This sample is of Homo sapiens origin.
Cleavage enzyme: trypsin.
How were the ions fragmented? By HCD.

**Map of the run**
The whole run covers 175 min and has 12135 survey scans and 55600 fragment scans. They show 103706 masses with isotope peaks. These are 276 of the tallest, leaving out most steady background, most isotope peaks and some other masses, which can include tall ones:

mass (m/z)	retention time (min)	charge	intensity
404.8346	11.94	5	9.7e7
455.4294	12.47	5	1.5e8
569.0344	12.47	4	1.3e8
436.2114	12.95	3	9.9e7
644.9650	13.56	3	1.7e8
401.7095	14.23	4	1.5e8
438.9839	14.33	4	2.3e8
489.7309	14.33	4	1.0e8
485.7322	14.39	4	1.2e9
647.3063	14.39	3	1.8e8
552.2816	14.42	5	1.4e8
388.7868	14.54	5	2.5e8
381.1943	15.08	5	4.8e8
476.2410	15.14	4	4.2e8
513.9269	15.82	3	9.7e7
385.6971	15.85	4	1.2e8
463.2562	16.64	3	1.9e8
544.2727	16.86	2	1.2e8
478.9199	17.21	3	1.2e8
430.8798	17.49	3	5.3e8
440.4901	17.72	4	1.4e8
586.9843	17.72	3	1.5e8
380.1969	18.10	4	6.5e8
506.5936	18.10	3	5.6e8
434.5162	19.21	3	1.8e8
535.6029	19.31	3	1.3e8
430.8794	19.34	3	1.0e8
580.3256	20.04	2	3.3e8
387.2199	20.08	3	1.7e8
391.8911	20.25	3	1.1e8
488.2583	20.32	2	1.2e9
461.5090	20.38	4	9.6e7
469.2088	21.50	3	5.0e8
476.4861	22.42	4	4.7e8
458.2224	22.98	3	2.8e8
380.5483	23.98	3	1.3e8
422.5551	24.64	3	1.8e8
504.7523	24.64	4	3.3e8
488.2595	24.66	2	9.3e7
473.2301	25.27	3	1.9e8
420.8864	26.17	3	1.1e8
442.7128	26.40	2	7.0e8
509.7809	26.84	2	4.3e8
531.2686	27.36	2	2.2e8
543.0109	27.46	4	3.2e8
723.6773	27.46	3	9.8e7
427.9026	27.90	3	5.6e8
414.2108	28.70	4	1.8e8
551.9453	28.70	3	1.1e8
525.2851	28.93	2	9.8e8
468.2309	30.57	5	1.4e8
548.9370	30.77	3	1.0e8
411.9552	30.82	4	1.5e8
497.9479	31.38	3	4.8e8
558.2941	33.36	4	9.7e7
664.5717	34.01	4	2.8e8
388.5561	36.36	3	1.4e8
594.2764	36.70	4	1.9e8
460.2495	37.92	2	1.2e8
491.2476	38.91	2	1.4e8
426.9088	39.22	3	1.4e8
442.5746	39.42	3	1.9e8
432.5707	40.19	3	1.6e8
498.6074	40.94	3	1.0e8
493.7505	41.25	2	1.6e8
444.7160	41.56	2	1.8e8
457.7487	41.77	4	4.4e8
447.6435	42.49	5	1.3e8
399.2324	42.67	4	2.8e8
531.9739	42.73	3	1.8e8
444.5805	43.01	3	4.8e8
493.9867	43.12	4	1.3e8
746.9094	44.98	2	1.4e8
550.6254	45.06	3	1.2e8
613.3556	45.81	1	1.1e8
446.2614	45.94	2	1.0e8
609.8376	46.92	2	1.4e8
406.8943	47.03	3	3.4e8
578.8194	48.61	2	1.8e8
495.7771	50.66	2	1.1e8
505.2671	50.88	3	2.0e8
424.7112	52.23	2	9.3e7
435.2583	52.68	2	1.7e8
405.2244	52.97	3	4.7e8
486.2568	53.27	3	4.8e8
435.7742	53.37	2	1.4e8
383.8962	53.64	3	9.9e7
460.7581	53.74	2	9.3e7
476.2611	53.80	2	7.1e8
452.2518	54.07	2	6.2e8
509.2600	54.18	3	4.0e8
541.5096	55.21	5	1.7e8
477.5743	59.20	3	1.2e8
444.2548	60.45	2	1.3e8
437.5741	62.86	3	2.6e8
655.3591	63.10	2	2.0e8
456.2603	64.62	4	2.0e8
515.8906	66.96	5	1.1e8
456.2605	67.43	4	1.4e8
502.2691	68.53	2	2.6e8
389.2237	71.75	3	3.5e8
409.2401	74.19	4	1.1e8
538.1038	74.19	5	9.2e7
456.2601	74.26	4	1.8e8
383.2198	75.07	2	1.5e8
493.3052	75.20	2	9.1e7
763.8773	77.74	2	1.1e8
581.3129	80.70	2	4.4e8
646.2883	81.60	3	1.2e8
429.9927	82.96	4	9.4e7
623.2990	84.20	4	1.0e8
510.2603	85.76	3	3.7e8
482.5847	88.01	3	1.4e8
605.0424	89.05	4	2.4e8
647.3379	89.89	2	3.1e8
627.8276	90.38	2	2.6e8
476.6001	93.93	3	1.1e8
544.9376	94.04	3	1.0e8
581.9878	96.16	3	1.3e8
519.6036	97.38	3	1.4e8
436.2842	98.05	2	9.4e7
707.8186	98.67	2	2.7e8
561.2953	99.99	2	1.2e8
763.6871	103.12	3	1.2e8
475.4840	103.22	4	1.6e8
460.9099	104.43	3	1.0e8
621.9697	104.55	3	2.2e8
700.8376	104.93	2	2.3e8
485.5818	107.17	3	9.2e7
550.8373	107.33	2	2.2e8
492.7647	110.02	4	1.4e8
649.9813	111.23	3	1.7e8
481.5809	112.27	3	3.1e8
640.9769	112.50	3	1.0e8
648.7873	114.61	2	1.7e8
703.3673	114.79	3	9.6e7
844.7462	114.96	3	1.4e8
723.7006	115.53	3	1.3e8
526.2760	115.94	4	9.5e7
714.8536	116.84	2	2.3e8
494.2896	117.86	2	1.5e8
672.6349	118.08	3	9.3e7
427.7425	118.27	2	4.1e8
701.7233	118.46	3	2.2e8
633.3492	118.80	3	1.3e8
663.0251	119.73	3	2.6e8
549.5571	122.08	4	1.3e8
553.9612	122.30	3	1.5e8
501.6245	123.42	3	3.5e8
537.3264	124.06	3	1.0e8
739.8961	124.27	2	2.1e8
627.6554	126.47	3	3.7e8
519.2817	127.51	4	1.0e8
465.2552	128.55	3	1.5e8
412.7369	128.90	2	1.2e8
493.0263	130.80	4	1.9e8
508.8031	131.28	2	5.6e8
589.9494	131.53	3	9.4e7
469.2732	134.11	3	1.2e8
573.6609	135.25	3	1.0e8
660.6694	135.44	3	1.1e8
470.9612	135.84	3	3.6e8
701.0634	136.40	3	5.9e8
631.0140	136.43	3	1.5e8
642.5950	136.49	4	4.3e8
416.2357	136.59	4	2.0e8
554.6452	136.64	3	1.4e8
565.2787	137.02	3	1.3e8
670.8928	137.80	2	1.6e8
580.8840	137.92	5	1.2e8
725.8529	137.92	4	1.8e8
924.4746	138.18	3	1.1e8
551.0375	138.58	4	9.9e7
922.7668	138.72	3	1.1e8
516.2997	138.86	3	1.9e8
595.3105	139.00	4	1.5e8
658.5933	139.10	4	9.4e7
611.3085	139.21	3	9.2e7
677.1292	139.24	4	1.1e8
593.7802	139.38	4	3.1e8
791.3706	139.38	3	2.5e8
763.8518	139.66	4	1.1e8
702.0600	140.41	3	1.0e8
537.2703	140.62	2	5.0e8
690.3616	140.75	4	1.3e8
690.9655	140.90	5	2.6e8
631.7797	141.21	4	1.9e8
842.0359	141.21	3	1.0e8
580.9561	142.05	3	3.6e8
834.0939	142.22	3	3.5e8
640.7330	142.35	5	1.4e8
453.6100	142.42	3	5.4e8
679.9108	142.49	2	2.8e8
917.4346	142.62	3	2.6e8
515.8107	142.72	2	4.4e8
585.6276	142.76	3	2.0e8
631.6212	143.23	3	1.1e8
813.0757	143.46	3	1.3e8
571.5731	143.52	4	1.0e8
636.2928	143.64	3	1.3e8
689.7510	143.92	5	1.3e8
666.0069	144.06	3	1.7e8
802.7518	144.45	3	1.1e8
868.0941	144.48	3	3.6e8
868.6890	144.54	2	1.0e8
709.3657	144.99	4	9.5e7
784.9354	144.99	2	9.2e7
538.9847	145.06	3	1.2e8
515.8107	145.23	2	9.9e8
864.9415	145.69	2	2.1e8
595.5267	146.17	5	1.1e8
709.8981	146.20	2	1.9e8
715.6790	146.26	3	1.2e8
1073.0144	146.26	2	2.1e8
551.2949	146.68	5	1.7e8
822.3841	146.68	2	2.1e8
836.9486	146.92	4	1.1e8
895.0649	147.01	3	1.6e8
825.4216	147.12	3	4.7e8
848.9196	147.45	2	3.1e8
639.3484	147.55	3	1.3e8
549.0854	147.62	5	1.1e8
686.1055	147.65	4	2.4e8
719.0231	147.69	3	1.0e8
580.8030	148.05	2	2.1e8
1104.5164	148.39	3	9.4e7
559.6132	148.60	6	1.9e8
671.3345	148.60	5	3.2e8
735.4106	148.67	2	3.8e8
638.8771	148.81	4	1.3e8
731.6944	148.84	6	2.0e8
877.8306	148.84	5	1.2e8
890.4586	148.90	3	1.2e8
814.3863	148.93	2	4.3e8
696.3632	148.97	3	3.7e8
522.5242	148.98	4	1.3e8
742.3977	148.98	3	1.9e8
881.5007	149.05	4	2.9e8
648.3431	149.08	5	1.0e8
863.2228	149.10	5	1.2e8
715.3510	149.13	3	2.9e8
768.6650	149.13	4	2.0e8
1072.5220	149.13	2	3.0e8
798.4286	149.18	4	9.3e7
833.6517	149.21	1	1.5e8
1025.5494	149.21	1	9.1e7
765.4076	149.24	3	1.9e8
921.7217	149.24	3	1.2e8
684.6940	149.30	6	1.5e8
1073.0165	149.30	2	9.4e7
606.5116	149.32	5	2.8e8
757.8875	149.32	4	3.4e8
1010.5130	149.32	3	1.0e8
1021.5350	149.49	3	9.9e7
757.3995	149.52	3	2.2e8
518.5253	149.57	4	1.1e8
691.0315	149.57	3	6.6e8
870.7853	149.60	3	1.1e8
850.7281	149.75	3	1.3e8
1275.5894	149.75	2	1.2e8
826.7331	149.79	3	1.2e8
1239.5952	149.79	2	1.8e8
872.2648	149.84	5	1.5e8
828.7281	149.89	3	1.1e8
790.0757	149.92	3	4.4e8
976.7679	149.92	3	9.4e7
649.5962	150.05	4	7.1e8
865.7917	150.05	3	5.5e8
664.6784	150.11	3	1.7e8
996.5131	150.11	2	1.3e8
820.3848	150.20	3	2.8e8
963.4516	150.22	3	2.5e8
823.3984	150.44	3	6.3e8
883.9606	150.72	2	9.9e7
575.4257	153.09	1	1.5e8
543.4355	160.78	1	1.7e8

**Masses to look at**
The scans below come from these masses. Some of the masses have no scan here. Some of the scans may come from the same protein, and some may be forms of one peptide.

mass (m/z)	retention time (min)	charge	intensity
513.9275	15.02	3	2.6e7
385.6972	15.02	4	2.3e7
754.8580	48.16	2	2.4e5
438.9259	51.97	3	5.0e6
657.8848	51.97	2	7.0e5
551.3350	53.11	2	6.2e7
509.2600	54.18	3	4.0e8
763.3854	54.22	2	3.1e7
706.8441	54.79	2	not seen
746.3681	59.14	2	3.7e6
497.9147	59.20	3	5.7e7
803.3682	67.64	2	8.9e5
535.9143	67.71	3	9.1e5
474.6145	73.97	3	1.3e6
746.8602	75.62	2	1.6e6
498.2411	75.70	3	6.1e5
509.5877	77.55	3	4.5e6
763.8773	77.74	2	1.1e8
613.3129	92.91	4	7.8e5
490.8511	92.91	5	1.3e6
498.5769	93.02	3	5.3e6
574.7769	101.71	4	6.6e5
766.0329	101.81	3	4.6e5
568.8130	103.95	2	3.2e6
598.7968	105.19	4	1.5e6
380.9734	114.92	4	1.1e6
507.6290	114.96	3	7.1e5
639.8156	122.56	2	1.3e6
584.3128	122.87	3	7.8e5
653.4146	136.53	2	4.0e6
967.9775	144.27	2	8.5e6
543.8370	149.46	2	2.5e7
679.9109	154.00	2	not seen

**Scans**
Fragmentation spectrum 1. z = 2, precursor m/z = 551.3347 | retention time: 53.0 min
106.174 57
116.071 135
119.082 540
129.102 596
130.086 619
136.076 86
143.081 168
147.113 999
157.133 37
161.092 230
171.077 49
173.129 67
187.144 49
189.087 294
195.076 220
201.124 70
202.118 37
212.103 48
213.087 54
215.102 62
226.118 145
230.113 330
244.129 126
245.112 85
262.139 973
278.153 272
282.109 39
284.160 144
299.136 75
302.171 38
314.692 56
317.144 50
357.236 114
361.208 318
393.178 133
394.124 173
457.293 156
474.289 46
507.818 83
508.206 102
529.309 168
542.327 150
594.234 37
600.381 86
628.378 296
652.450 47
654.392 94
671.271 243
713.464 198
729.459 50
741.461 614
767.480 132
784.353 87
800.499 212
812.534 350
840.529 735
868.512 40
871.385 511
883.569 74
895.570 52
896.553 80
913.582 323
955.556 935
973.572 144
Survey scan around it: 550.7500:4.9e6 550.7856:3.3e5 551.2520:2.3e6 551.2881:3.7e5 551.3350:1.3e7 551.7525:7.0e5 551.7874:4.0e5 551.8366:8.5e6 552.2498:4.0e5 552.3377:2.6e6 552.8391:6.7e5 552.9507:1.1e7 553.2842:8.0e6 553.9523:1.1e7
Suggested sequence: STLARVIVDK
Confidence in the match: confident
Source protein: 2',3'-cyclic-nucleotide 3'-phosphodiesterase (CNP, P09543)
Fragment annotation: y1-H2O (129.10), y1-NH3 (130.09), y1 (147.11), a2 (161.09), b2-H2O (171.08), b2 (189.09), int(VD) (215.10), y2-H2O (244.13), y2-NH3 (245.11), y2 (262.14), b3-H2O (284.16), b3 (302.17), b6++ (314.69), y3 (361.21), y8++ (457.29), y4 (474.29), y9++ (507.82), b5 (529.31), precursor-H2O++ (542.33), a6 (600.38), b6 (628.38), a7 (713.46), y6 (729.46), b7 (741.46), y7 (800.50), a8 (812.53), b8 (840.53), y8-H2O (895.57), y8-NH3 (896.55), y8 (913.58), b9 (955.56)
Probably mixed in: TQSIYDDMK, charge 2, m/z 550.75; its peaks: b2 (230.11), y2 (278.15), b3 (317.14), y3 (393.18), y4 (508.21), y5 (671.27), y6 (784.35), y7 (871.39)

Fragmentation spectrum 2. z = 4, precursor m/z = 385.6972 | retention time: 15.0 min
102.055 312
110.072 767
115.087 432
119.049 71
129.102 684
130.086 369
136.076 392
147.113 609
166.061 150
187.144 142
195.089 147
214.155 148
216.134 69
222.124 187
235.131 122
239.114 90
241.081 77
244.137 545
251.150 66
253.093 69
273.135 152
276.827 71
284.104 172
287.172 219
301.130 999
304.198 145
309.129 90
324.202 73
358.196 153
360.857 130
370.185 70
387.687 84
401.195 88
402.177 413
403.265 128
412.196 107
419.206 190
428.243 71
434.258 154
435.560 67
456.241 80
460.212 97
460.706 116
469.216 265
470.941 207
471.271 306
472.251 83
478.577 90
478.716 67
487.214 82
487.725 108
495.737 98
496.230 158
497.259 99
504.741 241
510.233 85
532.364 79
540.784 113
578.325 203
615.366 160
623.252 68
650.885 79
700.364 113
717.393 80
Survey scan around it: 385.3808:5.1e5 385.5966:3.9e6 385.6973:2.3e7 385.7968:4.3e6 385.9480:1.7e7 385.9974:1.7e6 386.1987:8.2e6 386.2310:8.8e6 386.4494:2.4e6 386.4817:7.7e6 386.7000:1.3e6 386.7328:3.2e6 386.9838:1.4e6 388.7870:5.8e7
Suggested sequence: YHTINGHNAEVR(+0.98)K
Confidence in the match: probable
Source protein: Heterogeneous nuclear ribonucleoproteins A2/B1 (HNRNPA2B1, P22626)
Fragment annotation: Imm-E (102.06), Imm-H (110.07), y1-H2O (129.10), y1-NH3 (130.09), Imm-Y (136.08), y1 (147.11), int(GH) (195.09), int(HT) (239.11), a2 (273.14), y2-NH3 (287.17), b2 (301.13), y2 (304.20), int(NGH) (309.13), b3 (402.18), y3 (403.27), b7++ (412.20), y8++ (456.24), b8-H2O++ (460.21), b8-NH3++ (460.71), b8++ (469.22), b9-H2O++ (495.74), b9-NH3++ (496.23), b4-H2O (497.26), b9++ (504.74), y6-NH3 (700.36), y6 (717.39)

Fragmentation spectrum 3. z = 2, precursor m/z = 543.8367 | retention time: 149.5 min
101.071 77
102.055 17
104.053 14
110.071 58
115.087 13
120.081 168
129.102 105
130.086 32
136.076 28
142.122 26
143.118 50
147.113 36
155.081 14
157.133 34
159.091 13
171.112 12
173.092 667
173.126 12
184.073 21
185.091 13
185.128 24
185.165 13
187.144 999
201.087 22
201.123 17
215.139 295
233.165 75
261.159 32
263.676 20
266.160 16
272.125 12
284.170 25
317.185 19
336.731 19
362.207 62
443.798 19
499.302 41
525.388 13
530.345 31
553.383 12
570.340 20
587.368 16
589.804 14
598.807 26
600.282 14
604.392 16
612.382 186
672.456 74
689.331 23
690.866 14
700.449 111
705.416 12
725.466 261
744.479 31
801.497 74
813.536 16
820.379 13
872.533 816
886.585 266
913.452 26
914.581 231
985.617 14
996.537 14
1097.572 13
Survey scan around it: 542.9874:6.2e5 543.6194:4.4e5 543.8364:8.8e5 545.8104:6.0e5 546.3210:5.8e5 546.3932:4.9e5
Suggested sequence: TLFILRGLPG
Confidence in the match: confident
Source protein: 2',3'-cyclic-nucleotide 3'-phosphodiesterase (CNP, P09543)
Fragment annotation: Imm-F (120.08), int(GL-CO) (143.12), y2-H2O (155.08), int(GL) (171.11), y2 (173.09), a2 (187.14), b2 (215.14), int(LF-CO) (233.17), int(LF) (261.16), b3 (362.21), y5 (499.30), int(FILR) (530.35), y6 (612.38), y7 (725.47), b6 (744.48), b7 (801.50), y8 (872.53), a8 (886.59), b8 (914.58), y9 (985.62)

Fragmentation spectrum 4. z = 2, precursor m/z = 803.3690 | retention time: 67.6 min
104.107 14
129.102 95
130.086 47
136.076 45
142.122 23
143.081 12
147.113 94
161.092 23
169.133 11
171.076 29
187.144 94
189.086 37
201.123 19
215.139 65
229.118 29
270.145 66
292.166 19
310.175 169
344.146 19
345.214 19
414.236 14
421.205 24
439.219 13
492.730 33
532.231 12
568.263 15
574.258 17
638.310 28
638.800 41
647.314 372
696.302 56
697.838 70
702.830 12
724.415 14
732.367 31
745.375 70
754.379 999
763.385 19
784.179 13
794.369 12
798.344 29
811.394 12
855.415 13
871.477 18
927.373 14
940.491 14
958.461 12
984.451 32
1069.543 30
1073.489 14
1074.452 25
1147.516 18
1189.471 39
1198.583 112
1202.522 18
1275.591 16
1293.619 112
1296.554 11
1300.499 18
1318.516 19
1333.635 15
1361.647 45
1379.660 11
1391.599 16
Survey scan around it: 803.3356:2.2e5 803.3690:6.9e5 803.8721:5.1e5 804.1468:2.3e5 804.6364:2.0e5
Suggested sequence: ITPGARGAFS(+79.97)EEYK
Confidence in the match: confident
Source protein: 2',3'-cyclic-nucleotide 3'-phosphodiesterase (CNP, P09543)
Fragment annotation: y1-H2O (129.10), y1-NH3 (130.09), Imm-Y (136.08), y1 (147.11), a2 (187.14), b2 (215.14), y2-H2O (292.17), y2 (310.18), y3-H2O (421.21), y3 (439.22), y4 (568.26), y12-H3PO4++ (647.31), y12++ (696.30), y13-H3PO4++ (697.84), b8 (724.42), precursor-H3PO4++ (754.38), precursor-H2O++ (794.37), b9 (871.48), b10-H3PO4 (940.49), b11-H3PO4 (1069.54), b12-H3PO4 (1198.58), y12-H3PO4 (1293.62), b12 (1296.55), b13-H3PO4 (1361.65), y12 (1391.60)

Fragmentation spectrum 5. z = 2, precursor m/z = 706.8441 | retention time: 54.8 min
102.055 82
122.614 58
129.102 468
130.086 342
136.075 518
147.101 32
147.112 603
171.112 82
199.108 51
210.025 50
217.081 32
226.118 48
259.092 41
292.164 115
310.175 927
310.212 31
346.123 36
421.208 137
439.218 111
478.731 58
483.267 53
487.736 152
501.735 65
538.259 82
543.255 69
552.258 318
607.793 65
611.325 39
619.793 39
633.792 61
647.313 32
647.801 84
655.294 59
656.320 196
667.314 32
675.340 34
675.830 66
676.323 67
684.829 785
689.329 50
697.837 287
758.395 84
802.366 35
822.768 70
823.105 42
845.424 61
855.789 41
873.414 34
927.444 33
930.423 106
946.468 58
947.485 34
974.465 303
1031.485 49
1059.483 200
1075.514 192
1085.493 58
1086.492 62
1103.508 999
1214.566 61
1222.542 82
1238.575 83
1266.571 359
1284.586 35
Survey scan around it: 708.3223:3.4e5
Against scan 4, the neutral mass is about 193.05 Da lighter. The peaks in common include scan 4's y1, y2 and y3. Shifted by that mass: that scan's b12 to 1103.51 (b11 here).
Suggested sequence: TPGARGAFSEEYK
Confidence in the match: confident
Source protein: 2',3'-cyclic-nucleotide 3'-phosphodiesterase (CNP, P09543)
Fragment annotation: Imm-E (102.06), y1-H2O (129.10), y1-NH3 (130.09), Imm-Y (136.08), y1 (147.11), a2 (171.11), b2 (199.11), int(SE) (217.08), int(PGA) (226.12), int(EE) (259.09), y2-H2O (292.16), y2 (310.18), int(SEE) (346.12), y3-H2O (421.21), y3 (439.22), b10-H2O++ (478.73), b5 (483.27), b10++ (487.74), b11-H2O++ (543.26), b11++ (552.26), y11++ (607.79), b7 (611.33), b12++ (633.79), y12-H2O++ (647.31), y12-NH3++ (647.80), y5 (655.29), y12++ (656.32), precursor-H2O++ (697.84), b8 (758.40), y6 (802.37), b9 (845.42), y8 (930.42), a10 (946.47), b10 (974.47), a11 (1075.51), b11-H2O (1085.49), b11-NH3 (1086.49), b11 (1103.51), y11 (1214.57), a12 (1238.58), b12 (1266.57)

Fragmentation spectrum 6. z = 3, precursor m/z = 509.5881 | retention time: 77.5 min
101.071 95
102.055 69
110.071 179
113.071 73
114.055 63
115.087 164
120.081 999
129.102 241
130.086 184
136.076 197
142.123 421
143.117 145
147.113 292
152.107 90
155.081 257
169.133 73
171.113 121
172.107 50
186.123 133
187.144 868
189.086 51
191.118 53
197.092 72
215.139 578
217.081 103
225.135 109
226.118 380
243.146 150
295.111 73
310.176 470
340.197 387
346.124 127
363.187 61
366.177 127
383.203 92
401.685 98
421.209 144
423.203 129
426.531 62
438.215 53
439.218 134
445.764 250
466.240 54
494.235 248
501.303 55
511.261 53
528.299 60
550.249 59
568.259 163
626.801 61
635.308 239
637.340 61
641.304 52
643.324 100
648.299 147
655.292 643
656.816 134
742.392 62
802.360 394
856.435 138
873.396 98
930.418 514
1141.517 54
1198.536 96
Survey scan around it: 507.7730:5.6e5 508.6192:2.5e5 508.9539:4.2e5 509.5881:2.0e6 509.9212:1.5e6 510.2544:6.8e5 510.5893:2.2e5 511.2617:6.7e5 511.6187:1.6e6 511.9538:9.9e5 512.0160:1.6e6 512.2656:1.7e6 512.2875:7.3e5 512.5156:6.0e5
Compared with scan 4, this peptide measures about 78.98 Da lighter. Shared peaks include scan 4's b2, y1, y2, y3 and y4. Moved by the same mass, divided by the ion's charge: that scan's y12++ to 656.82.
Suggested sequence: ITPGAR(+0.98)GAFSEEYK
Confidence in the match: probable
Source protein: 2',3'-cyclic-nucleotide 3'-phosphodiesterase (CNP, P09543)
Fragment annotation: Imm-E (102.06), Imm-F (120.08), y1-H2O (129.10), y1-NH3 (130.09), Imm-Y (136.08), y1 (147.11), int(PG) (155.08), a2 (187.14), int(SE-CO) (189.09), b2 (215.14), int(SE) (217.08), int(PGA) (226.12), y2 (310.18), int(SEE) (346.12), int(PGAR(+0.98)) (383.20), y6++ (401.69), y3-H2O (421.21), y3 (439.22), int(PGAR(+0.98)GA) (511.26), y4-H2O (550.25), y4 (568.26), y12-NH3++ (648.30), y5 (655.29), y12++ (656.82), y6 (802.36), y7 (873.40), y8 (930.42), y10-NH3 (1141.52), y11-NH3 (1198.54)

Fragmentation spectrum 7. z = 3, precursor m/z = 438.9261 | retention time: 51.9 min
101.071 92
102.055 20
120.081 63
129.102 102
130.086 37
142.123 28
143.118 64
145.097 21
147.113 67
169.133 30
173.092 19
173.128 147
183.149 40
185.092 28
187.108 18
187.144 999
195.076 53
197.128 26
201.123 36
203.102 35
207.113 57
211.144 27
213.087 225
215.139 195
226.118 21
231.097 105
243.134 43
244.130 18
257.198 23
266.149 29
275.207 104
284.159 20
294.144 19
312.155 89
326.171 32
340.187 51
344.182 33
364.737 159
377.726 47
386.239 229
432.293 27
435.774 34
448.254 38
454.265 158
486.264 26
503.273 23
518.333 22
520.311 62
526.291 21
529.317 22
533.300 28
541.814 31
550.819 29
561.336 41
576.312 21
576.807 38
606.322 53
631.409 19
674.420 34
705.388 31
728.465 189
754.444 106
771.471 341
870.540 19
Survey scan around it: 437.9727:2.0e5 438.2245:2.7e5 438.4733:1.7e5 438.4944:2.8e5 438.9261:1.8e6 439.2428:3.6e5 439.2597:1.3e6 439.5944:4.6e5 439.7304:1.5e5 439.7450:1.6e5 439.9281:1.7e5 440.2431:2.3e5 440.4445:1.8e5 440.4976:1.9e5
Suggested sequence: TLETVPLER(+0.98)KK
Confidence in the match: probable
Source protein: Heterogeneous nuclear ribonucleoproteins A2/B1 (HNRNPA2B1, P22626)
Fragment annotation: Imm-E (102.06), y1-H2O (129.10), y1-NH3 (130.09), y1 (147.11), int(TV-CO) (173.13), int(PL-CO) (183.15), a2 (187.14), b2-H2O (197.13), int(TV) (201.12), int(ET-CO) (203.10), int(PL) (211.14), int(ET-H2O) (213.09), b2 (215.14), int(ET) (231.10), int(LE) (243.13), y2-H2O (257.20), y2 (275.21), b3-H2O (326.17), int(PLE) (340.19), b3 (344.18), y6-NH3++ (377.73), y6++ (386.24), y3 (432.29), y7++ (435.77), b5-H2O (526.29), y9-H2O++ (541.81), y9++ (550.82), y4 (561.34), y5 (674.42), y6 (771.47), y7 (870.54)

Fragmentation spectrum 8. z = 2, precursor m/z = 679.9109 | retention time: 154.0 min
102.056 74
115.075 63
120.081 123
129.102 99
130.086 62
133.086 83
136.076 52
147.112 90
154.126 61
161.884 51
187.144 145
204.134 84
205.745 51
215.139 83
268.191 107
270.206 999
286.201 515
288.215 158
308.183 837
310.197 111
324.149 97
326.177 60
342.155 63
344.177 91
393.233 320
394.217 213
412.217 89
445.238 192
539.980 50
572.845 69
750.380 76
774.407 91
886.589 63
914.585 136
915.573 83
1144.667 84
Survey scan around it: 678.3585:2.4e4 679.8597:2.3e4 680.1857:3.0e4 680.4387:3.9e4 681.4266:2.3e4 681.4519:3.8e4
Compared with scan 3, the neutral mass is about 272.15 Da heavier. Recurring here: that scan's b2 and b8. Moved by the same mass: scan 3's y2 to 445.24 (y5 here).
Suggested sequence: TLFILRGLPGSGK
Confidence in the match: probable
Source protein: 2',3'-cyclic-nucleotide 3'-phosphodiesterase (CNP, P09543)
Fragment annotation: Imm-F (120.08), y1-H2O (129.10), y1-NH3 (130.09), y1 (147.11), a2 (187.14), y2 (204.13), b2 (215.14), y5 (445.24), y11++ (572.85), a8 (886.59), b8 (914.59)

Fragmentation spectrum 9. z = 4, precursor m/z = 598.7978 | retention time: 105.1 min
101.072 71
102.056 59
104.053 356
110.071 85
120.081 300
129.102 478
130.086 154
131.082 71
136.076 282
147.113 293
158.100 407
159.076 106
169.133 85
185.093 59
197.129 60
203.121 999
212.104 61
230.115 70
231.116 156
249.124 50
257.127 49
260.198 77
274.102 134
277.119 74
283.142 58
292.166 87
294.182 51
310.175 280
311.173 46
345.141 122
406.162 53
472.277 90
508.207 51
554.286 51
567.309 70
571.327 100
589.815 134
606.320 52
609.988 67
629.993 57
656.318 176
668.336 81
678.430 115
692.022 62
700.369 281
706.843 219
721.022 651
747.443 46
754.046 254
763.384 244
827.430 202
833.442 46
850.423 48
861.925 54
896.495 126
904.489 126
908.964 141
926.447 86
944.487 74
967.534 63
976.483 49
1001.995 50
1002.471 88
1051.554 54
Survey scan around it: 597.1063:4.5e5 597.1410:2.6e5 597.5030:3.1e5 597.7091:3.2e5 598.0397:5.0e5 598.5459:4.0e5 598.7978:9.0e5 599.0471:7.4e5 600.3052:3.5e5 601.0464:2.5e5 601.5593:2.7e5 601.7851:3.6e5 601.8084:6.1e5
Suggested sequence: MVSADAYKITPGARGAFSEEYK via the M+1 peak
Confidence in the match: confident
Source protein: 2',3'-cyclic-nucleotide 3'-phosphodiesterase (CNP, P09543)
Fragment annotation: Imm-E (102.06), Imm-M (104.05), Imm-F (120.08), y1-H2O (129.10), y1-NH3 (130.09), int(SA-CO) (131.08), Imm-Y (136.08), y1 (147.11), int(SA) (159.08), a2 (203.12), b2 (231.12), int(SAD) (274.10), y2-H2O (292.17), y2 (310.18), int(SADA) (345.14), y17+++ (629.99), y12++ (656.32), y18+++ (668.34), y13++ (706.84), y20+++ (721.02), y21+++ (754.05), y14++ (763.38), y15++ (827.43), y16++ (908.96), y17++ (944.49), y18++ (1002.00)

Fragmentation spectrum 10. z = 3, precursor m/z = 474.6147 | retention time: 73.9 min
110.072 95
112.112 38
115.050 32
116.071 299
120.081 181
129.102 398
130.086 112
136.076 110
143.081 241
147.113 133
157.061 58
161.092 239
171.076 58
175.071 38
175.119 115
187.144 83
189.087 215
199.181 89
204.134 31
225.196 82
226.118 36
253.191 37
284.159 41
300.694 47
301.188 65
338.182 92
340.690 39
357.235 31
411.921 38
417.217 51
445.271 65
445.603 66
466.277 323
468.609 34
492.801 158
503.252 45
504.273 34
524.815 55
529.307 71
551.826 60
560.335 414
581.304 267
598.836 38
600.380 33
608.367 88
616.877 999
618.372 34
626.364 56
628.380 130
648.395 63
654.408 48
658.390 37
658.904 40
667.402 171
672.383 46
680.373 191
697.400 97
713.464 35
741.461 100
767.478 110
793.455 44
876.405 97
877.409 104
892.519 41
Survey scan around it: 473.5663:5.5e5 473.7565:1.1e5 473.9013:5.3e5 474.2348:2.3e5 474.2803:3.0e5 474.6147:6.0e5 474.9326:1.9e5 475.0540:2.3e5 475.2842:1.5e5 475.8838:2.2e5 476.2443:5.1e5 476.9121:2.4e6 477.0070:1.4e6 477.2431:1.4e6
Suggested sequence: STLARVIVDKYR via the M+1 peak
Confidence in the match: confident
Source protein: 2',3'-cyclic-nucleotide 3'-phosphodiesterase (CNP, P09543)
Fragment annotation: Imm-Y (136.08), a2 (161.09), b2-H2O (171.08), y1 (175.12), b2 (189.09), b3-H2O (284.16), y2 (338.18), y5++ (340.69), y11+++ (445.27), y11+++ 13C (445.60), y3 (466.28), precursor-NH3+++ (468.61), y8++ (524.82), b5 (529.31), y9-NH3++ (551.83), y9++ (560.34), y4 (581.30), a6 (600.38), y10-NH3++ (608.37), y10++ (616.88), b6 (628.38), y11-H2O++ (658.39), y11++ (667.40), y5 (680.37), a7 (713.46), b7 (741.46), y6 (793.46), y7 (892.52)

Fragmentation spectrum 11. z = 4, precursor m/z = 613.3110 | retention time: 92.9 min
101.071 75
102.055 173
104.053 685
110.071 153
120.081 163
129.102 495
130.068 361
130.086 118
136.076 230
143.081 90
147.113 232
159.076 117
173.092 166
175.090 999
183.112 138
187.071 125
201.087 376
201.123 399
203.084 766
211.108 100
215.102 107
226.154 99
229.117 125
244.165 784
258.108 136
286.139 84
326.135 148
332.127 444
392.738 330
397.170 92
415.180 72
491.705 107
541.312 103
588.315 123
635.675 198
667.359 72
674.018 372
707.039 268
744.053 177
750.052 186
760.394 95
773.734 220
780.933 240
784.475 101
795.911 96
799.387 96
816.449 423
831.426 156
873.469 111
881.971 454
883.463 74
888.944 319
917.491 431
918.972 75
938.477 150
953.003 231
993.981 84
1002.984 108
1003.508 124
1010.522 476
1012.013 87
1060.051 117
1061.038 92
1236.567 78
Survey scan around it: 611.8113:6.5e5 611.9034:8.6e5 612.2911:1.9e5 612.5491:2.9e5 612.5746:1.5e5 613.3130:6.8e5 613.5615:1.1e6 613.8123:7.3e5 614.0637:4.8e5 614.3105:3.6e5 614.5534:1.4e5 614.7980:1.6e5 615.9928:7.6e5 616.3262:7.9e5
Suggested sequence: MAEVDAAMAARPHSIDGRVVEPK
Confidence in the match: confident
Source protein: Heterogeneous nuclear ribonucleoproteins A2/B1 (HNRNPA2B1, P22626)
Fragment annotation: Imm-E (102.06), Imm-M (104.05), Imm-H (110.07), y1-H2O (129.10), y1-NH3 (130.09), int(AA) (143.08), y1 (147.11), int(DA-CO) (159.08), int(AE-CO) (173.09), a2 (175.09), int(SI-H2O) (183.11), int(DA) (187.07), int(AE) (201.09), int(SI) (201.12), b2 (203.08), int(EV-H2O) (211.11), int(VD) (215.10), y2-H2O (226.15), int(EV) (229.12), y2 (244.17), int(DAA) (258.11), int(VDA) (286.14), b3 (332.13), y7++ (392.74), int(AEVD) (415.18), y16+++ (588.32), y18+++ (635.68), y12++ (667.36), y19+++ (674.02), y20+++ (707.04), y21+++ (750.05), y22+++ (773.73), y14++ (780.93), y7 (784.48), y15++ (816.45), y16++ (881.97), y17++ (917.49), y18++ (953.00), y19++ (1010.52), y20++ (1060.05)

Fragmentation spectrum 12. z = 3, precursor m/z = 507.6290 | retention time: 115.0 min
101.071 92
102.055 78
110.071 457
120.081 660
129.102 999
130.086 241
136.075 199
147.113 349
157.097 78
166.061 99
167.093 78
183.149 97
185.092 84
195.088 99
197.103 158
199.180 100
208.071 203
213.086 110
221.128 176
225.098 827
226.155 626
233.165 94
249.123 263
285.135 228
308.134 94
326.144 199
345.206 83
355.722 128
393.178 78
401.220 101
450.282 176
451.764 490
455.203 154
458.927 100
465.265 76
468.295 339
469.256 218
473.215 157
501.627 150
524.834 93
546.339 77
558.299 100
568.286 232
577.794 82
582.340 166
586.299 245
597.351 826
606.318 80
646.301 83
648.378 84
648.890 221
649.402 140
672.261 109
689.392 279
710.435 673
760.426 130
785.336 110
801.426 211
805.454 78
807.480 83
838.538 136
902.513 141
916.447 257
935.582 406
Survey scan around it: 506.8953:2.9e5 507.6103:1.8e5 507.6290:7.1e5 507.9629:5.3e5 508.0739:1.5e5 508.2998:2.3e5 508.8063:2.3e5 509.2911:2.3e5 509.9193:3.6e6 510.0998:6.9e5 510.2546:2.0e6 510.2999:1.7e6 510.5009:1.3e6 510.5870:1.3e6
Suggested sequence: SHTFLPKIFFRK
Confidence in the match: confident
Source protein: 2',3'-cyclic-nucleotide 3'-phosphodiesterase (CNP, P09543)
Fragment annotation: Imm-H (110.07), Imm-F (120.08), y1-H2O (129.10), y1-NH3 (130.09), y1 (147.11), a2 (197.10), int(TF-CO) (221.13), b2 (225.10), int(PK) (226.16), int(TF) (249.12), b3-H2O (308.13), b3 (326.14), y5++ (355.72), y3 (450.28), b4-H2O (455.20), y7++ (468.30), b4 (473.22), precursor-H2O+++ (501.63), y8++ (524.83), b5-H2O (568.29), b5 (586.30), y4 (597.35), y10++ (648.89), y5 (710.44), y6 (838.54), y7 (935.58)

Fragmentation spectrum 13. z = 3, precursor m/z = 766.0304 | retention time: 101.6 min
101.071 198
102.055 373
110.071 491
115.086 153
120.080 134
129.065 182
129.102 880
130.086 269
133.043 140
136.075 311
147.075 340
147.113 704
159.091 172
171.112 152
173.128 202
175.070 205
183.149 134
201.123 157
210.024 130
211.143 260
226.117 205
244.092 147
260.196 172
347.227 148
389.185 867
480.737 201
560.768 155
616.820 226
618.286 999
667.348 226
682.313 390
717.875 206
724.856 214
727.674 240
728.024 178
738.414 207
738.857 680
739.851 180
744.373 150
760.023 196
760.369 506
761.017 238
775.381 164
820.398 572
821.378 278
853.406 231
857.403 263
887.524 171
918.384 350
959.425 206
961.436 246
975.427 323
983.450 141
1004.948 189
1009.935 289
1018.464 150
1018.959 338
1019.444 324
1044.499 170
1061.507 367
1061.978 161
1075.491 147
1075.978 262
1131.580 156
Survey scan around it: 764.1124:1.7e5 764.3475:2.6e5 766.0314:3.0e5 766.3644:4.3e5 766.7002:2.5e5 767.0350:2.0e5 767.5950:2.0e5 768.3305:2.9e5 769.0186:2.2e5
Suggested sequence: DRRYADLTEDQLPSC(+57.02)ESLK
Confidence in the match: confident
Source protein: Phosphoglycerate mutase 1 (PGAM1, P18669)
Fragment annotation: Imm-Q (101.07), Imm-E (102.06), y1-H2O (129.10), y1-NH3 (130.09), Imm-C(cam) (133.04), Imm-Y (136.08), y1 (147.11), int(SL-CO) (173.13), int(LP-CO) (183.15), int(SL) (201.12), int(LP) (211.14), int(DQ) (244.09), y2 (260.20), y3 (347.23), b6++ (389.19), b9++ (560.77), b10++ (618.29), b11++ (682.31), b12++ (738.86), precursor-H2O+++ (760.02), y13++ (760.37), y7 (820.40), y15++ (853.41), b16++ (975.43), b17-H2O++ (1009.94), b17++ (1018.96), y9-NH3 (1044.50), b18++ (1075.49)

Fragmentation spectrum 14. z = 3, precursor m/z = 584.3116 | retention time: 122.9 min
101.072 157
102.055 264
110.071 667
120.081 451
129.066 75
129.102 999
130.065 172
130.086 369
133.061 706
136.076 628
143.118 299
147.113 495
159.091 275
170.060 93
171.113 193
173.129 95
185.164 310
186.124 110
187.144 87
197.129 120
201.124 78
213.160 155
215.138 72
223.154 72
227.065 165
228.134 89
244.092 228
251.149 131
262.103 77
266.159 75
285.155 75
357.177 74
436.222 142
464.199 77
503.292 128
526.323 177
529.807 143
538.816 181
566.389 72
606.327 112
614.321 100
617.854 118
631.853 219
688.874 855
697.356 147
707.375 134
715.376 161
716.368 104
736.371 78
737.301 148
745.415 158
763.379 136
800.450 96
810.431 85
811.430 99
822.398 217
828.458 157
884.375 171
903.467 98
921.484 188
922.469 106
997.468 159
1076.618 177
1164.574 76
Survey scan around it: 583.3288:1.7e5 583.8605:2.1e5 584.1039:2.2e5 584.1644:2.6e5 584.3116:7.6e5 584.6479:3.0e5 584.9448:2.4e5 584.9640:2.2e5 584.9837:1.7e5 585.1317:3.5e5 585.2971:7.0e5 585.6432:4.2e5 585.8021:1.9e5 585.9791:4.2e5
Suggested sequence: LVLIRHGESAWNLEN
Confidence in the match: confident
Source protein: Phosphoglycerate mutase 1 (PGAM1, P18669)
Fragment annotation: Imm-E (102.06), Imm-H (110.07), y1 (133.06), Imm-W (159.09), a2 (185.16), b2 (213.16), y2-H2O (244.09), y2 (262.10), y3-H2O (357.18), b9++ (503.29), b10-H2O++ (529.81), b10++ (538.82), b11++ (631.85), b12++ (688.87), b13++ (745.42), b10 (1076.62)

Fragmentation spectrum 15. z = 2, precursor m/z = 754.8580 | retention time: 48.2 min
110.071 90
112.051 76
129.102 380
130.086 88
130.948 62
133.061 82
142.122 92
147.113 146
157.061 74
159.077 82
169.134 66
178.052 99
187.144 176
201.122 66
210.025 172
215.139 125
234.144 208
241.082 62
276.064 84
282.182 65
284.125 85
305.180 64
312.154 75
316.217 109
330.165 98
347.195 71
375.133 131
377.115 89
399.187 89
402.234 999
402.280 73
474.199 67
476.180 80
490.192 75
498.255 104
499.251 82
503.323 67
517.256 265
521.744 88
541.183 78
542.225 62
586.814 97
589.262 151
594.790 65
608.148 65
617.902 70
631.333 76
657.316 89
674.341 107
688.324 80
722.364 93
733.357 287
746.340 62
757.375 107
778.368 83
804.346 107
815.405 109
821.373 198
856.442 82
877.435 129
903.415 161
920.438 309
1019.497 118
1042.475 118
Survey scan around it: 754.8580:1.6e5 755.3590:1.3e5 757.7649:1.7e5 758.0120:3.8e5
Suggested sequence: LTDC(+57.02)VVM(+15.99)R(+0.98)DPASK
Confidence in the match: probable
Source protein: Heterogeneous nuclear ribonucleoproteins A2/B1 (HNRNPA2B1, P22626)
Fragment annotation: y1-H2O (129.10), y1-NH3 (130.09), y1 (147.11), a2 (187.14), b2 (215.14), y2 (234.14), int(DC(+57.02)) (276.06), int(DPA) (284.13), y3 (305.18), b3-H2O (312.15), b3 (330.17), int(DC(+57.02)V) (375.13), y4 (402.23), int(DC(+57.02)VV) (474.20), int(TDC(+57.02)V) (476.18), b4 (490.19), y5-H2O (499.25), y5 (517.26), b5 (589.26), y6-NH3 (657.32), y6 (674.34), b6 (688.32), precursor-NH3++ (746.34), y7-CH4SO (757.38), y7-NH3 (804.35), y7 (821.37), y8-CH4SO (856.44), y8-NH3 (903.42), y8 (920.44), y9 (1019.50)

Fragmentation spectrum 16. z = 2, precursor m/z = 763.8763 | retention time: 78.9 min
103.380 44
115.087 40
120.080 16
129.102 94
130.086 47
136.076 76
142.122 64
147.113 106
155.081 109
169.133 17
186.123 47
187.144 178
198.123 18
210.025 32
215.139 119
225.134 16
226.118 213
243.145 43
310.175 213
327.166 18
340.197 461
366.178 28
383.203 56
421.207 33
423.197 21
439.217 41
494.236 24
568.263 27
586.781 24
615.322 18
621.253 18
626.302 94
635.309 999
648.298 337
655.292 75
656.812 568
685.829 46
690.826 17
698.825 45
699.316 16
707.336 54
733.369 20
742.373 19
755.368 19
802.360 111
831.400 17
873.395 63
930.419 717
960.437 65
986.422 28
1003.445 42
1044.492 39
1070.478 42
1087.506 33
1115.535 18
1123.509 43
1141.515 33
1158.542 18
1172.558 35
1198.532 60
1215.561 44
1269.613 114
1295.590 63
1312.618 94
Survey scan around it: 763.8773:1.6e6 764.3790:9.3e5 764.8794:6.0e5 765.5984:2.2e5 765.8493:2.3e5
The same neutral mass as scan 6, at another charge. Recurring here: scan 6's y2, y3, y4, y5, y6, y7, y8 and y12++.
Suggested sequence: ITPGAR(+0.98)GAFSEEYK
Confidence in the match: probable
Source protein: 2',3'-cyclic-nucleotide 3'-phosphodiesterase (CNP, P09543)
Fragment annotation: Imm-F (120.08), y1-H2O (129.10), y1-NH3 (130.09), Imm-Y (136.08), y1 (147.11), int(PG) (155.08), a2 (187.14), b2 (215.14), int(PGA) (226.12), y2 (310.18), int(TPGA) (327.17), int(PGAR(+0.98)) (383.20), y3-H2O (421.21), y3 (439.22), y4 (568.26), y12-NH3++ (648.30), y5 (655.29), y12++ (656.81), b13++ (690.83), y13-NH3++ (698.83), y13++ (707.34), precursor-NH3++ (755.37), y6 (802.36), y7 (873.40), y8 (930.42), y9-NH3 (1070.48), y9 (1087.51), y10-NH3 (1141.52), y10 (1158.54), y11-NH3 (1198.53), y11 (1215.56), y12-NH3 (1295.59), y12 (1312.62)

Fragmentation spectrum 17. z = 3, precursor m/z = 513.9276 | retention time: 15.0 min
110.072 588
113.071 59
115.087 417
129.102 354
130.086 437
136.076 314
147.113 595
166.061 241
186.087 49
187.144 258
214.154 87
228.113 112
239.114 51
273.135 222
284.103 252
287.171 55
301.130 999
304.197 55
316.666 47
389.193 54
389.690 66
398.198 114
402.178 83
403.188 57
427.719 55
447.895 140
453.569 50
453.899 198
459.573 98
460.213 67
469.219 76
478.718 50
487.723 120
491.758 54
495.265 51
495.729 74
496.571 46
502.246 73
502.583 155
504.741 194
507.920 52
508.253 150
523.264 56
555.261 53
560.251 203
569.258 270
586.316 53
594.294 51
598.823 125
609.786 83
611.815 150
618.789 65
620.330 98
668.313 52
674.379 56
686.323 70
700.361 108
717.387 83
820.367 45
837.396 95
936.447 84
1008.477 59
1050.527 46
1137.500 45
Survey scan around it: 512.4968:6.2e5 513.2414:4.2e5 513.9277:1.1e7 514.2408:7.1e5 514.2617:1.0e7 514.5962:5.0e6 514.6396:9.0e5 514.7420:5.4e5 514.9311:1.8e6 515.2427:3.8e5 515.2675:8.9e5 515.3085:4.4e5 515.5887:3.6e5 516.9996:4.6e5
Same neutral mass as scan 2, at another charge and at about the same time. The peaks in common include scan 2's b2, b3, b8++, b9++, y1, y2 and y6.
Suggested sequence: YHTINGHNAEVR(+0.98)K
Confidence in the match: probable
Source protein: Heterogeneous nuclear ribonucleoproteins A2/B1 (HNRNPA2B1, P22626)
Fragment annotation: Imm-H (110.07), y1-H2O (129.10), y1-NH3 (130.09), Imm-Y (136.08), y1 (147.11), int(NA) (186.09), int(HT) (239.11), a2 (273.14), y2-NH3 (287.17), b2 (301.13), y2 (304.20), b3 (402.18), b7-H2O++ (403.19), y7++ (427.72), y12+++ (459.57), b8-H2O++ (460.21), b8++ (469.22), b9-H2O++ (495.73), b9++ (504.74), precursor-H2O+++ (507.92), precursor-NH3+++ (508.25), b10-H2O++ (560.25), b10++ (569.26), y5-NH3 (586.32), b11-H2O++ (609.79), y11-NH3++ (611.82), b11++ (618.79), y11++ (620.33), b6-H2O (668.31), b6 (686.32), y6-NH3 (700.36), y6 (717.39), b9 (1008.48), b10 (1137.50)

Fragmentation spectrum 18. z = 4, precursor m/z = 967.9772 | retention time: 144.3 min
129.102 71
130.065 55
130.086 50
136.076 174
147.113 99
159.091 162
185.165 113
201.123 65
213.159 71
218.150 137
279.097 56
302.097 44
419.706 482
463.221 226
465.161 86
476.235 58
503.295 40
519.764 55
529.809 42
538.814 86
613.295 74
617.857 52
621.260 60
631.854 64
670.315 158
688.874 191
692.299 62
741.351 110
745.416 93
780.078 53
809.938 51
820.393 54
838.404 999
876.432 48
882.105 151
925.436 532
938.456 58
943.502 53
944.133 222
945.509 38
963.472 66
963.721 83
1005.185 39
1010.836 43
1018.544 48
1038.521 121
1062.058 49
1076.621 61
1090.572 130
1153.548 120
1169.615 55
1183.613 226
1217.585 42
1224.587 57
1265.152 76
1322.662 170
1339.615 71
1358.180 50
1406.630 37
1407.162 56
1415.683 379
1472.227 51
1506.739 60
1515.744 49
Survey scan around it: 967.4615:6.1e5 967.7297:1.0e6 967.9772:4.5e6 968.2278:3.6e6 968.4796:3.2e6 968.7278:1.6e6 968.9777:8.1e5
Suggested sequence: LVLIRHGESAWNLENRFSGWYDADLSPAGHEEAK via the M+1 peak
Confidence in the match: confident
Source protein: Phosphoglycerate mutase 1 (PGAM1, P18669)
Fragment annotation: y1-H2O (129.10), y1-NH3 (130.09), Imm-Y (136.08), y1 (147.11), Imm-W (159.09), a2 (185.17), y2-NH3 (201.12), b2 (213.16), y2 (218.15), int(YD) (279.10), int(DAD) (302.10), y8++ (419.71), y9++ (463.22), int(YDAD) (465.16), y4 (476.24), b9++ (503.30), y10++ (519.76), b10-H2O++ (529.81), b10++ (538.81), y5 (613.30), int(PAGHEE) (621.26), b11++ (631.85), y6 (670.32), b12++ (688.87), y7 (741.35), b13++ (745.42), b14++ (809.94), y8-H2O (820.39), y8 (838.40), b22+++ (882.11), y9 (925.44), b24+++ (944.13), precursor-NH3++++ (963.47), precursor-NH3++++ 13C (963.72), b26+++ (1010.84), b17++ (1018.54), y10 (1038.52), b18++ (1062.06), b10 (1076.62), b19++ (1090.57), y11 (1153.55), b20++ (1183.61), b32+++ (1217.59), y12 (1224.59), b21++ (1265.15), b22++ (1322.66), y13 (1339.62), b23++ (1358.18), b24-NH3++ (1407.16), b24++ (1415.68), b25++ (1472.23), b26-H2O++ (1506.74), b26++ (1515.74)

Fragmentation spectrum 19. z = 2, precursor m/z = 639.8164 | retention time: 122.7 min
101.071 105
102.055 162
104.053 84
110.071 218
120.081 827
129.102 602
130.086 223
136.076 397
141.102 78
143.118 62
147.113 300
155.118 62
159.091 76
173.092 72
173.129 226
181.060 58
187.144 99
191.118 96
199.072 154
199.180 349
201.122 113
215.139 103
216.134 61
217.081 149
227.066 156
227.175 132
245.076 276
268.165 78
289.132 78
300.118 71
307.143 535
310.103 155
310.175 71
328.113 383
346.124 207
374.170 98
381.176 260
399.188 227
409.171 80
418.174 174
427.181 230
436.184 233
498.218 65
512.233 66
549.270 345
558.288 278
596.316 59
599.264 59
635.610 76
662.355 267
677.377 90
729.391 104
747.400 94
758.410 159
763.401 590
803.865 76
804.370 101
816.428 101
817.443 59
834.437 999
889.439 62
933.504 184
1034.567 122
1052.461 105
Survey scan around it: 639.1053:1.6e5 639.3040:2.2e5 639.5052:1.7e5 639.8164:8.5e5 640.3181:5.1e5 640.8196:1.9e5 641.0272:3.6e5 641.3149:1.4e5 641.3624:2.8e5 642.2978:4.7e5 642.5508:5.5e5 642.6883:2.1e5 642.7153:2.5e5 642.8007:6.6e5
Suggested sequence: EDTVATLLEC(+57.02)K
Confidence in the match: confident
Source protein: 2',3'-cyclic-nucleotide 3'-phosphodiesterase (CNP, P09543)
Fragment annotation: a1 (102.06), y1-H2O (129.10), y1-NH3 (130.09), y1 (147.11), int(AT) (173.09), int(TV-CO) (173.13), int(TL-CO) (187.14), int(LL-CO) (199.18), int(TV) (201.12), int(TL) (215.14), a2 (217.08), b2-H2O (227.07), int(LL) (227.18), b2 (245.08), y2-H2O (289.13), y2 (307.14), b3-H2O (328.11), b3 (346.12), y3-H2O (418.17), b4-H2O (427.18), y3 (436.18), b5-H2O (498.22), y4 (549.27), b6-H2O (599.26), y5 (662.36), y6 (763.40), y7-H2O (816.43), y7 (834.44), y8 (933.50)

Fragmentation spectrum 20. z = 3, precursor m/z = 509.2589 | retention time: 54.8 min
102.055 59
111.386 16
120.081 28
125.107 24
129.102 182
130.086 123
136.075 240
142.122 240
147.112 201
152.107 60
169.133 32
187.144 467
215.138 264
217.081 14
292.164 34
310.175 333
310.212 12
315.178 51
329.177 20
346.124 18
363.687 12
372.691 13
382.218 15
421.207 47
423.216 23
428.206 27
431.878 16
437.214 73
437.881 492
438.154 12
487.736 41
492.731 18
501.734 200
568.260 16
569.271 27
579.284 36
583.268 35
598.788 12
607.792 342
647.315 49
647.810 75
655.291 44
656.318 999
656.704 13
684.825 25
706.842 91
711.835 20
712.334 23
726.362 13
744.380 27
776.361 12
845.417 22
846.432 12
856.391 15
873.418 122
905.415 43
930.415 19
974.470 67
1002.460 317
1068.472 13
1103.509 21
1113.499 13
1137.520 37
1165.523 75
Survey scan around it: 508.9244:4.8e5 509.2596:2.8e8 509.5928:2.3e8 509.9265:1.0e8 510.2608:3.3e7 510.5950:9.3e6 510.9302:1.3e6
Against scan 16, the neutral mass is about 0.98 Da lighter. Shared peaks include that scan's b2, y1, y2, y4, y5 and y8. Moved by the same mass, divided by the ion's charge: that scan's y12++ to 656.32, y13++ to 706.84.
Suggested sequence: ITPGARGAFSEEYK
Confidence in the match: confident
Source protein: 2',3'-cyclic-nucleotide 3'-phosphodiesterase (CNP, P09543)
Fragment annotation: Imm-E (102.06), Imm-F (120.08), y1-H2O (129.10), y1-NH3 (130.09), Imm-Y (136.08), y1 (147.11), a2 (187.14), b2 (215.14), int(SE) (217.08), y2-H2O (292.16), y2 (310.18), int(SEE) (346.12), int(PGAR) (382.22), y3-H2O (421.21), y12+++ (437.88), y4 (568.26), y10++ (579.28), y11-H2O++ (598.79), y11++ (607.79), y12-H2O++ (647.32), y12-NH3++ (647.81), y5 (655.29), y12++ (656.32), y13++ (706.84), y8 (930.42)

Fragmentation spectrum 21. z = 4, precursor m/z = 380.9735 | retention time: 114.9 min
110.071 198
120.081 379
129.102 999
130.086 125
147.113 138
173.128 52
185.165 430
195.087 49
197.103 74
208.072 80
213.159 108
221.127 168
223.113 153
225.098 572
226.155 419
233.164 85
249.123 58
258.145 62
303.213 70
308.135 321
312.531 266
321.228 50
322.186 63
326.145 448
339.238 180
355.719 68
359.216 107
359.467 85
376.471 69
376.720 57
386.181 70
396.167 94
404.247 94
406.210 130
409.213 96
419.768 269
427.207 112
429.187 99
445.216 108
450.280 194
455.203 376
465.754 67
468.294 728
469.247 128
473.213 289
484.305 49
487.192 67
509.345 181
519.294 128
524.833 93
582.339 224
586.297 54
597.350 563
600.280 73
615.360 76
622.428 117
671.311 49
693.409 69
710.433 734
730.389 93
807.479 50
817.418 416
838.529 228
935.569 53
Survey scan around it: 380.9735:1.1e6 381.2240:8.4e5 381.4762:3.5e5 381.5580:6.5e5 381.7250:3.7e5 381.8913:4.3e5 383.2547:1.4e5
The same neutral mass as scan 12, in a different charge state and at about the same time. The peaks in common include that scan's y1, y3, y4, y5, y5++, y6, y7++ and y8++.
Suggested sequence: SHTFLPKIFFRK
Confidence in the match: confident
Source protein: 2',3'-cyclic-nucleotide 3'-phosphodiesterase (CNP, P09543)
Fragment annotation: Imm-H (110.07), Imm-F (120.08), y1-H2O (129.10), y1-NH3 (130.09), y1 (147.11), a2 (197.10), int(TF-CO) (221.13), b2 (225.10), int(PK) (226.16), int(TF) (249.12), y2 (303.21), b3-H2O (308.14), y7+++ (312.53), b3 (326.15), int(LPK) (339.24), y5++ (355.72), y11++++ (359.22), y11++++ 13C (359.47), precursor-H2O++++ (376.47), precursor-NH3++++ (376.72), int(HTF) (386.18), y6++ (419.77), a4 (445.22), y3 (450.28), b4-H2O (455.20), y7++ (468.29), b4 (473.21), y8++ (524.83), b5 (586.30), y4 (597.35), y5-NH3 (693.41), y5 (710.43), y6 (838.53)

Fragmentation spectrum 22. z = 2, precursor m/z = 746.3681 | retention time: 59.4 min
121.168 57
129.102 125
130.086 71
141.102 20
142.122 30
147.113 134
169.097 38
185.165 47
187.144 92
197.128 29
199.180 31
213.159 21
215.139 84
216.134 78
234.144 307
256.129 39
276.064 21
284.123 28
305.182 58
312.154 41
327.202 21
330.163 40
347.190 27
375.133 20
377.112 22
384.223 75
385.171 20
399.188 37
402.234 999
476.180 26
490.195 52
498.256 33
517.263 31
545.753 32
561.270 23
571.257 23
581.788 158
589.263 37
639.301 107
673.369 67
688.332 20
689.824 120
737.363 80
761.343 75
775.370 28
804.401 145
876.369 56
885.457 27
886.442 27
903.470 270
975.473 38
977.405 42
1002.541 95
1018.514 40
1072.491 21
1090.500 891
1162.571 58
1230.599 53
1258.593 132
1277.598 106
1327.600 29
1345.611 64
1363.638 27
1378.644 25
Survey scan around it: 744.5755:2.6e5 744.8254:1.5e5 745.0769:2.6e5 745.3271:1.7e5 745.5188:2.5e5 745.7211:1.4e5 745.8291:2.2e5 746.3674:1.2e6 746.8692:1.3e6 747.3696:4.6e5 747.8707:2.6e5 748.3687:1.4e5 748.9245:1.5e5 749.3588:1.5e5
Relative to scan 15, the neutral mass is about 16.98 Da lighter. The peaks in common include scan 15's b4, b5, b6, y1, y2, y3, y4 and y5. Moved by the same mass: scan 15's y7 to 804.40, y8 to 903.47.
Suggested sequence: LTDC(+57.02)VVMRDPASK
Confidence in the match: confident
Source protein: Heterogeneous nuclear ribonucleoproteins A2/B1 (HNRNPA2B1, P22626)
Fragment annotation: y1-H2O (129.10), y1-NH3 (130.09), int(PA-CO) (141.10), y1 (147.11), int(PA) (169.10), a2 (187.14), b2-H2O (197.13), b2 (215.14), y2-H2O (216.13), y2 (234.14), int(PAS) (256.13), int(DC(+57.02)) (276.06), int(DPA) (284.12), y3 (305.18), b3-H2O (312.15), b3 (330.16), int(DC(+57.02)V) (375.13), int(TDC(+57.02)) (377.11), y4-H2O (384.22), y4 (402.23), int(TDC(+57.02)V) (476.18), b4 (490.20), y5 (517.26), b9++ (545.75), a5 (561.27), b5-H2O (571.26), y10++ (581.79), b5 (589.26), y11++ (639.30), b6 (688.33), y12++ (689.82), precursor-H2O++ (737.36), y7 (804.40), y8-H2O (885.46), y8-NH3 (886.44), y8 (903.47), b8 (975.47), y9 (1002.54), b9-H2O (1072.49), b9 (1090.50), y10 (1162.57), a11 (1230.60), b11 (1258.59), y11 (1277.60), b12-H2O (1327.60), b12 (1345.61), y12 (1378.64)

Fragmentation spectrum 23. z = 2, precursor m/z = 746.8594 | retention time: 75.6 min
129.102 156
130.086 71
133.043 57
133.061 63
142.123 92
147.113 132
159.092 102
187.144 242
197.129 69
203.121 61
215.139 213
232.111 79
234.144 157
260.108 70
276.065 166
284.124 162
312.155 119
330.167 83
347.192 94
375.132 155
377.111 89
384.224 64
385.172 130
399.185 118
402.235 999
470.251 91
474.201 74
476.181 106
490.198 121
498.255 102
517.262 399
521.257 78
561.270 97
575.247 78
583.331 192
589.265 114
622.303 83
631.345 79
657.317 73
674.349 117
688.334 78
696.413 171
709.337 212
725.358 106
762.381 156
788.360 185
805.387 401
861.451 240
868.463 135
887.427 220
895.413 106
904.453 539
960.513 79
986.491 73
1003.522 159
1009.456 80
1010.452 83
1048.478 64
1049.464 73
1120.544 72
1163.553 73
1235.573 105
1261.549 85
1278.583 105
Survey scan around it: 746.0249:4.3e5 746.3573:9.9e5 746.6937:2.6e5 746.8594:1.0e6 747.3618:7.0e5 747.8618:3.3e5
Relative to scan 22, this peptide measures about 0.98 Da heavier. The peaks in common include that scan's b3, b4, b5, b6, y1, y2, y4 and y5. Shifted by that mass: that scan's y7 to 805.39, y8 to 904.45, y9 to 1003.52, y10 to 1163.55, y11 to 1278.58.
Suggested sequence: LTDC(+57.02)VVMR(+0.98)DPASK
Confidence in the match: probable
Source protein: Heterogeneous nuclear ribonucleoproteins A2/B1 (HNRNPA2B1, P22626)
Fragment annotation: y1-H2O (129.10), y1-NH3 (130.09), Imm-C(cam) (133.04), y1 (147.11), a2 (187.14), b2-H2O (197.13), b2 (215.14), int(C(+57.02)V-CO) (232.11), y2 (234.14), int(C(+57.02)V) (260.11), int(DC(+57.02)) (276.07), int(DPA) (284.12), b3-H2O (312.16), b3 (330.17), int(DC(+57.02)V) (375.13), int(TDC(+57.02)) (377.11), y4-H2O (384.22), y4 (402.24), int(DC(+57.02)VV) (474.20), int(TDC(+57.02)V) (476.18), b4 (490.20), y5 (517.26), a5 (561.27), b5 (589.27), y6-NH3 (657.32), y6 (674.35), b6 (688.33), y7-NH3 (788.36), y7 (805.39), y8-NH3 (887.43), y8 (904.45), y9-NH3 (986.49), y9 (1003.52), y10 (1163.55), y11-NH3 (1261.55), y11 (1278.58)

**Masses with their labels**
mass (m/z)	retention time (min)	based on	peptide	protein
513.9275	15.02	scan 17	YHTINGHNAEVR(+0.98)K	HNRNPA2B1
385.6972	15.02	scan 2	YHTINGHNAEVR(+0.98)K	HNRNPA2B1
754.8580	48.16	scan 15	LTDC(+57.02)VVM(+15.99)R(+0.98)DPASK	HNRNPA2B1
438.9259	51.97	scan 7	TLETVPLER(+0.98)KK	HNRNPA2B1
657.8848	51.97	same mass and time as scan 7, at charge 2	TLETVPLER(+0.98)KK	HNRNPA2B1
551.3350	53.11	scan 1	STLARVIVDK	CNP
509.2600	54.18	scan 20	ITPGARGAFSEEYK	CNP
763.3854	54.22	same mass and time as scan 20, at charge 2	ITPGARGAFSEEYK	CNP
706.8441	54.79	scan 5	TPGARGAFSEEYK	CNP
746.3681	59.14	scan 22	LTDC(+57.02)VVMRDPASK	HNRNPA2B1
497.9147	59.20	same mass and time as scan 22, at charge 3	LTDC(+57.02)VVMRDPASK	HNRNPA2B1
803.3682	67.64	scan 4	ITPGARGAFS(+79.97)EEYK	CNP
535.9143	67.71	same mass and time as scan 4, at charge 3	ITPGARGAFS(+79.97)EEYK	CNP
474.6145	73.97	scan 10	STLARVIVDKYR via the M+1 peak	CNP
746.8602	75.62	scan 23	LTDC(+57.02)VVMR(+0.98)DPASK	HNRNPA2B1
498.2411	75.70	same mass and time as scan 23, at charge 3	LTDC(+57.02)VVMR(+0.98)DPASK	HNRNPA2B1
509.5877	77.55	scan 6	ITPGAR(+0.98)GAFSEEYK	CNP
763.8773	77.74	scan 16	ITPGAR(+0.98)GAFSEEYK	CNP
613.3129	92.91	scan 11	MAEVDAAMAARPHSIDGRVVEPK	HNRNPA2B1
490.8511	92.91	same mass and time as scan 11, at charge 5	MAEVDAAMAARPHSIDGRVVEPK	HNRNPA2B1
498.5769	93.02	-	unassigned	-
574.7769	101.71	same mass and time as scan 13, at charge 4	DRRYADLTEDQLPSC(+57.02)ESLK	PGAM1
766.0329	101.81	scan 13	DRRYADLTEDQLPSC(+57.02)ESLK	PGAM1
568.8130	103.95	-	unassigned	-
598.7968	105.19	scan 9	MVSADAYKITPGARGAFSEEYK via the M+1 peak	CNP
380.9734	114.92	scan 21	SHTFLPKIFFRK	CNP
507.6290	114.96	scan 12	SHTFLPKIFFRK	CNP
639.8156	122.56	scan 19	EDTVATLLEC(+57.02)K	CNP
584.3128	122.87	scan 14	LVLIRHGESAWNLEN	PGAM1
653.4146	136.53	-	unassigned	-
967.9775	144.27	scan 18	LVLIRHGESAWNLENRFSGWYDADLSPAGHEEAK via the M+1 peak	PGAM1
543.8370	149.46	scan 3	TLFILRGLPG	CNP
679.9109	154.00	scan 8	TLFILRGLPGSGK	CNP

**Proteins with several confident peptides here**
- Scans 1, 3, 4, 5, 6, 8, 9, 10, 12, 16, 19, 20 and 21: 9 peptides of 2',3'-cyclic-nucleotide 3'-phosphodiesterase (CNP, P09543). These scans cover residues 9-20, 40-75 and 80-101 of its 421 residues.
- Scans 2, 7, 11, 15, 17, 22 and 23: 4 peptides of Heterogeneous nuclear ribonucleoproteins A2/B1 (HNRNPA2B1, P22626). These scans cover residues 4-14, 47-59, 72-94 and 174-186 of its 353 residues.
- Scans 13, 14 and 18: 3 peptides of Phosphoglycerate mutase 1 (PGAM1, P18669). These scans cover residues 6-39 and 139-157 of its 254 residues.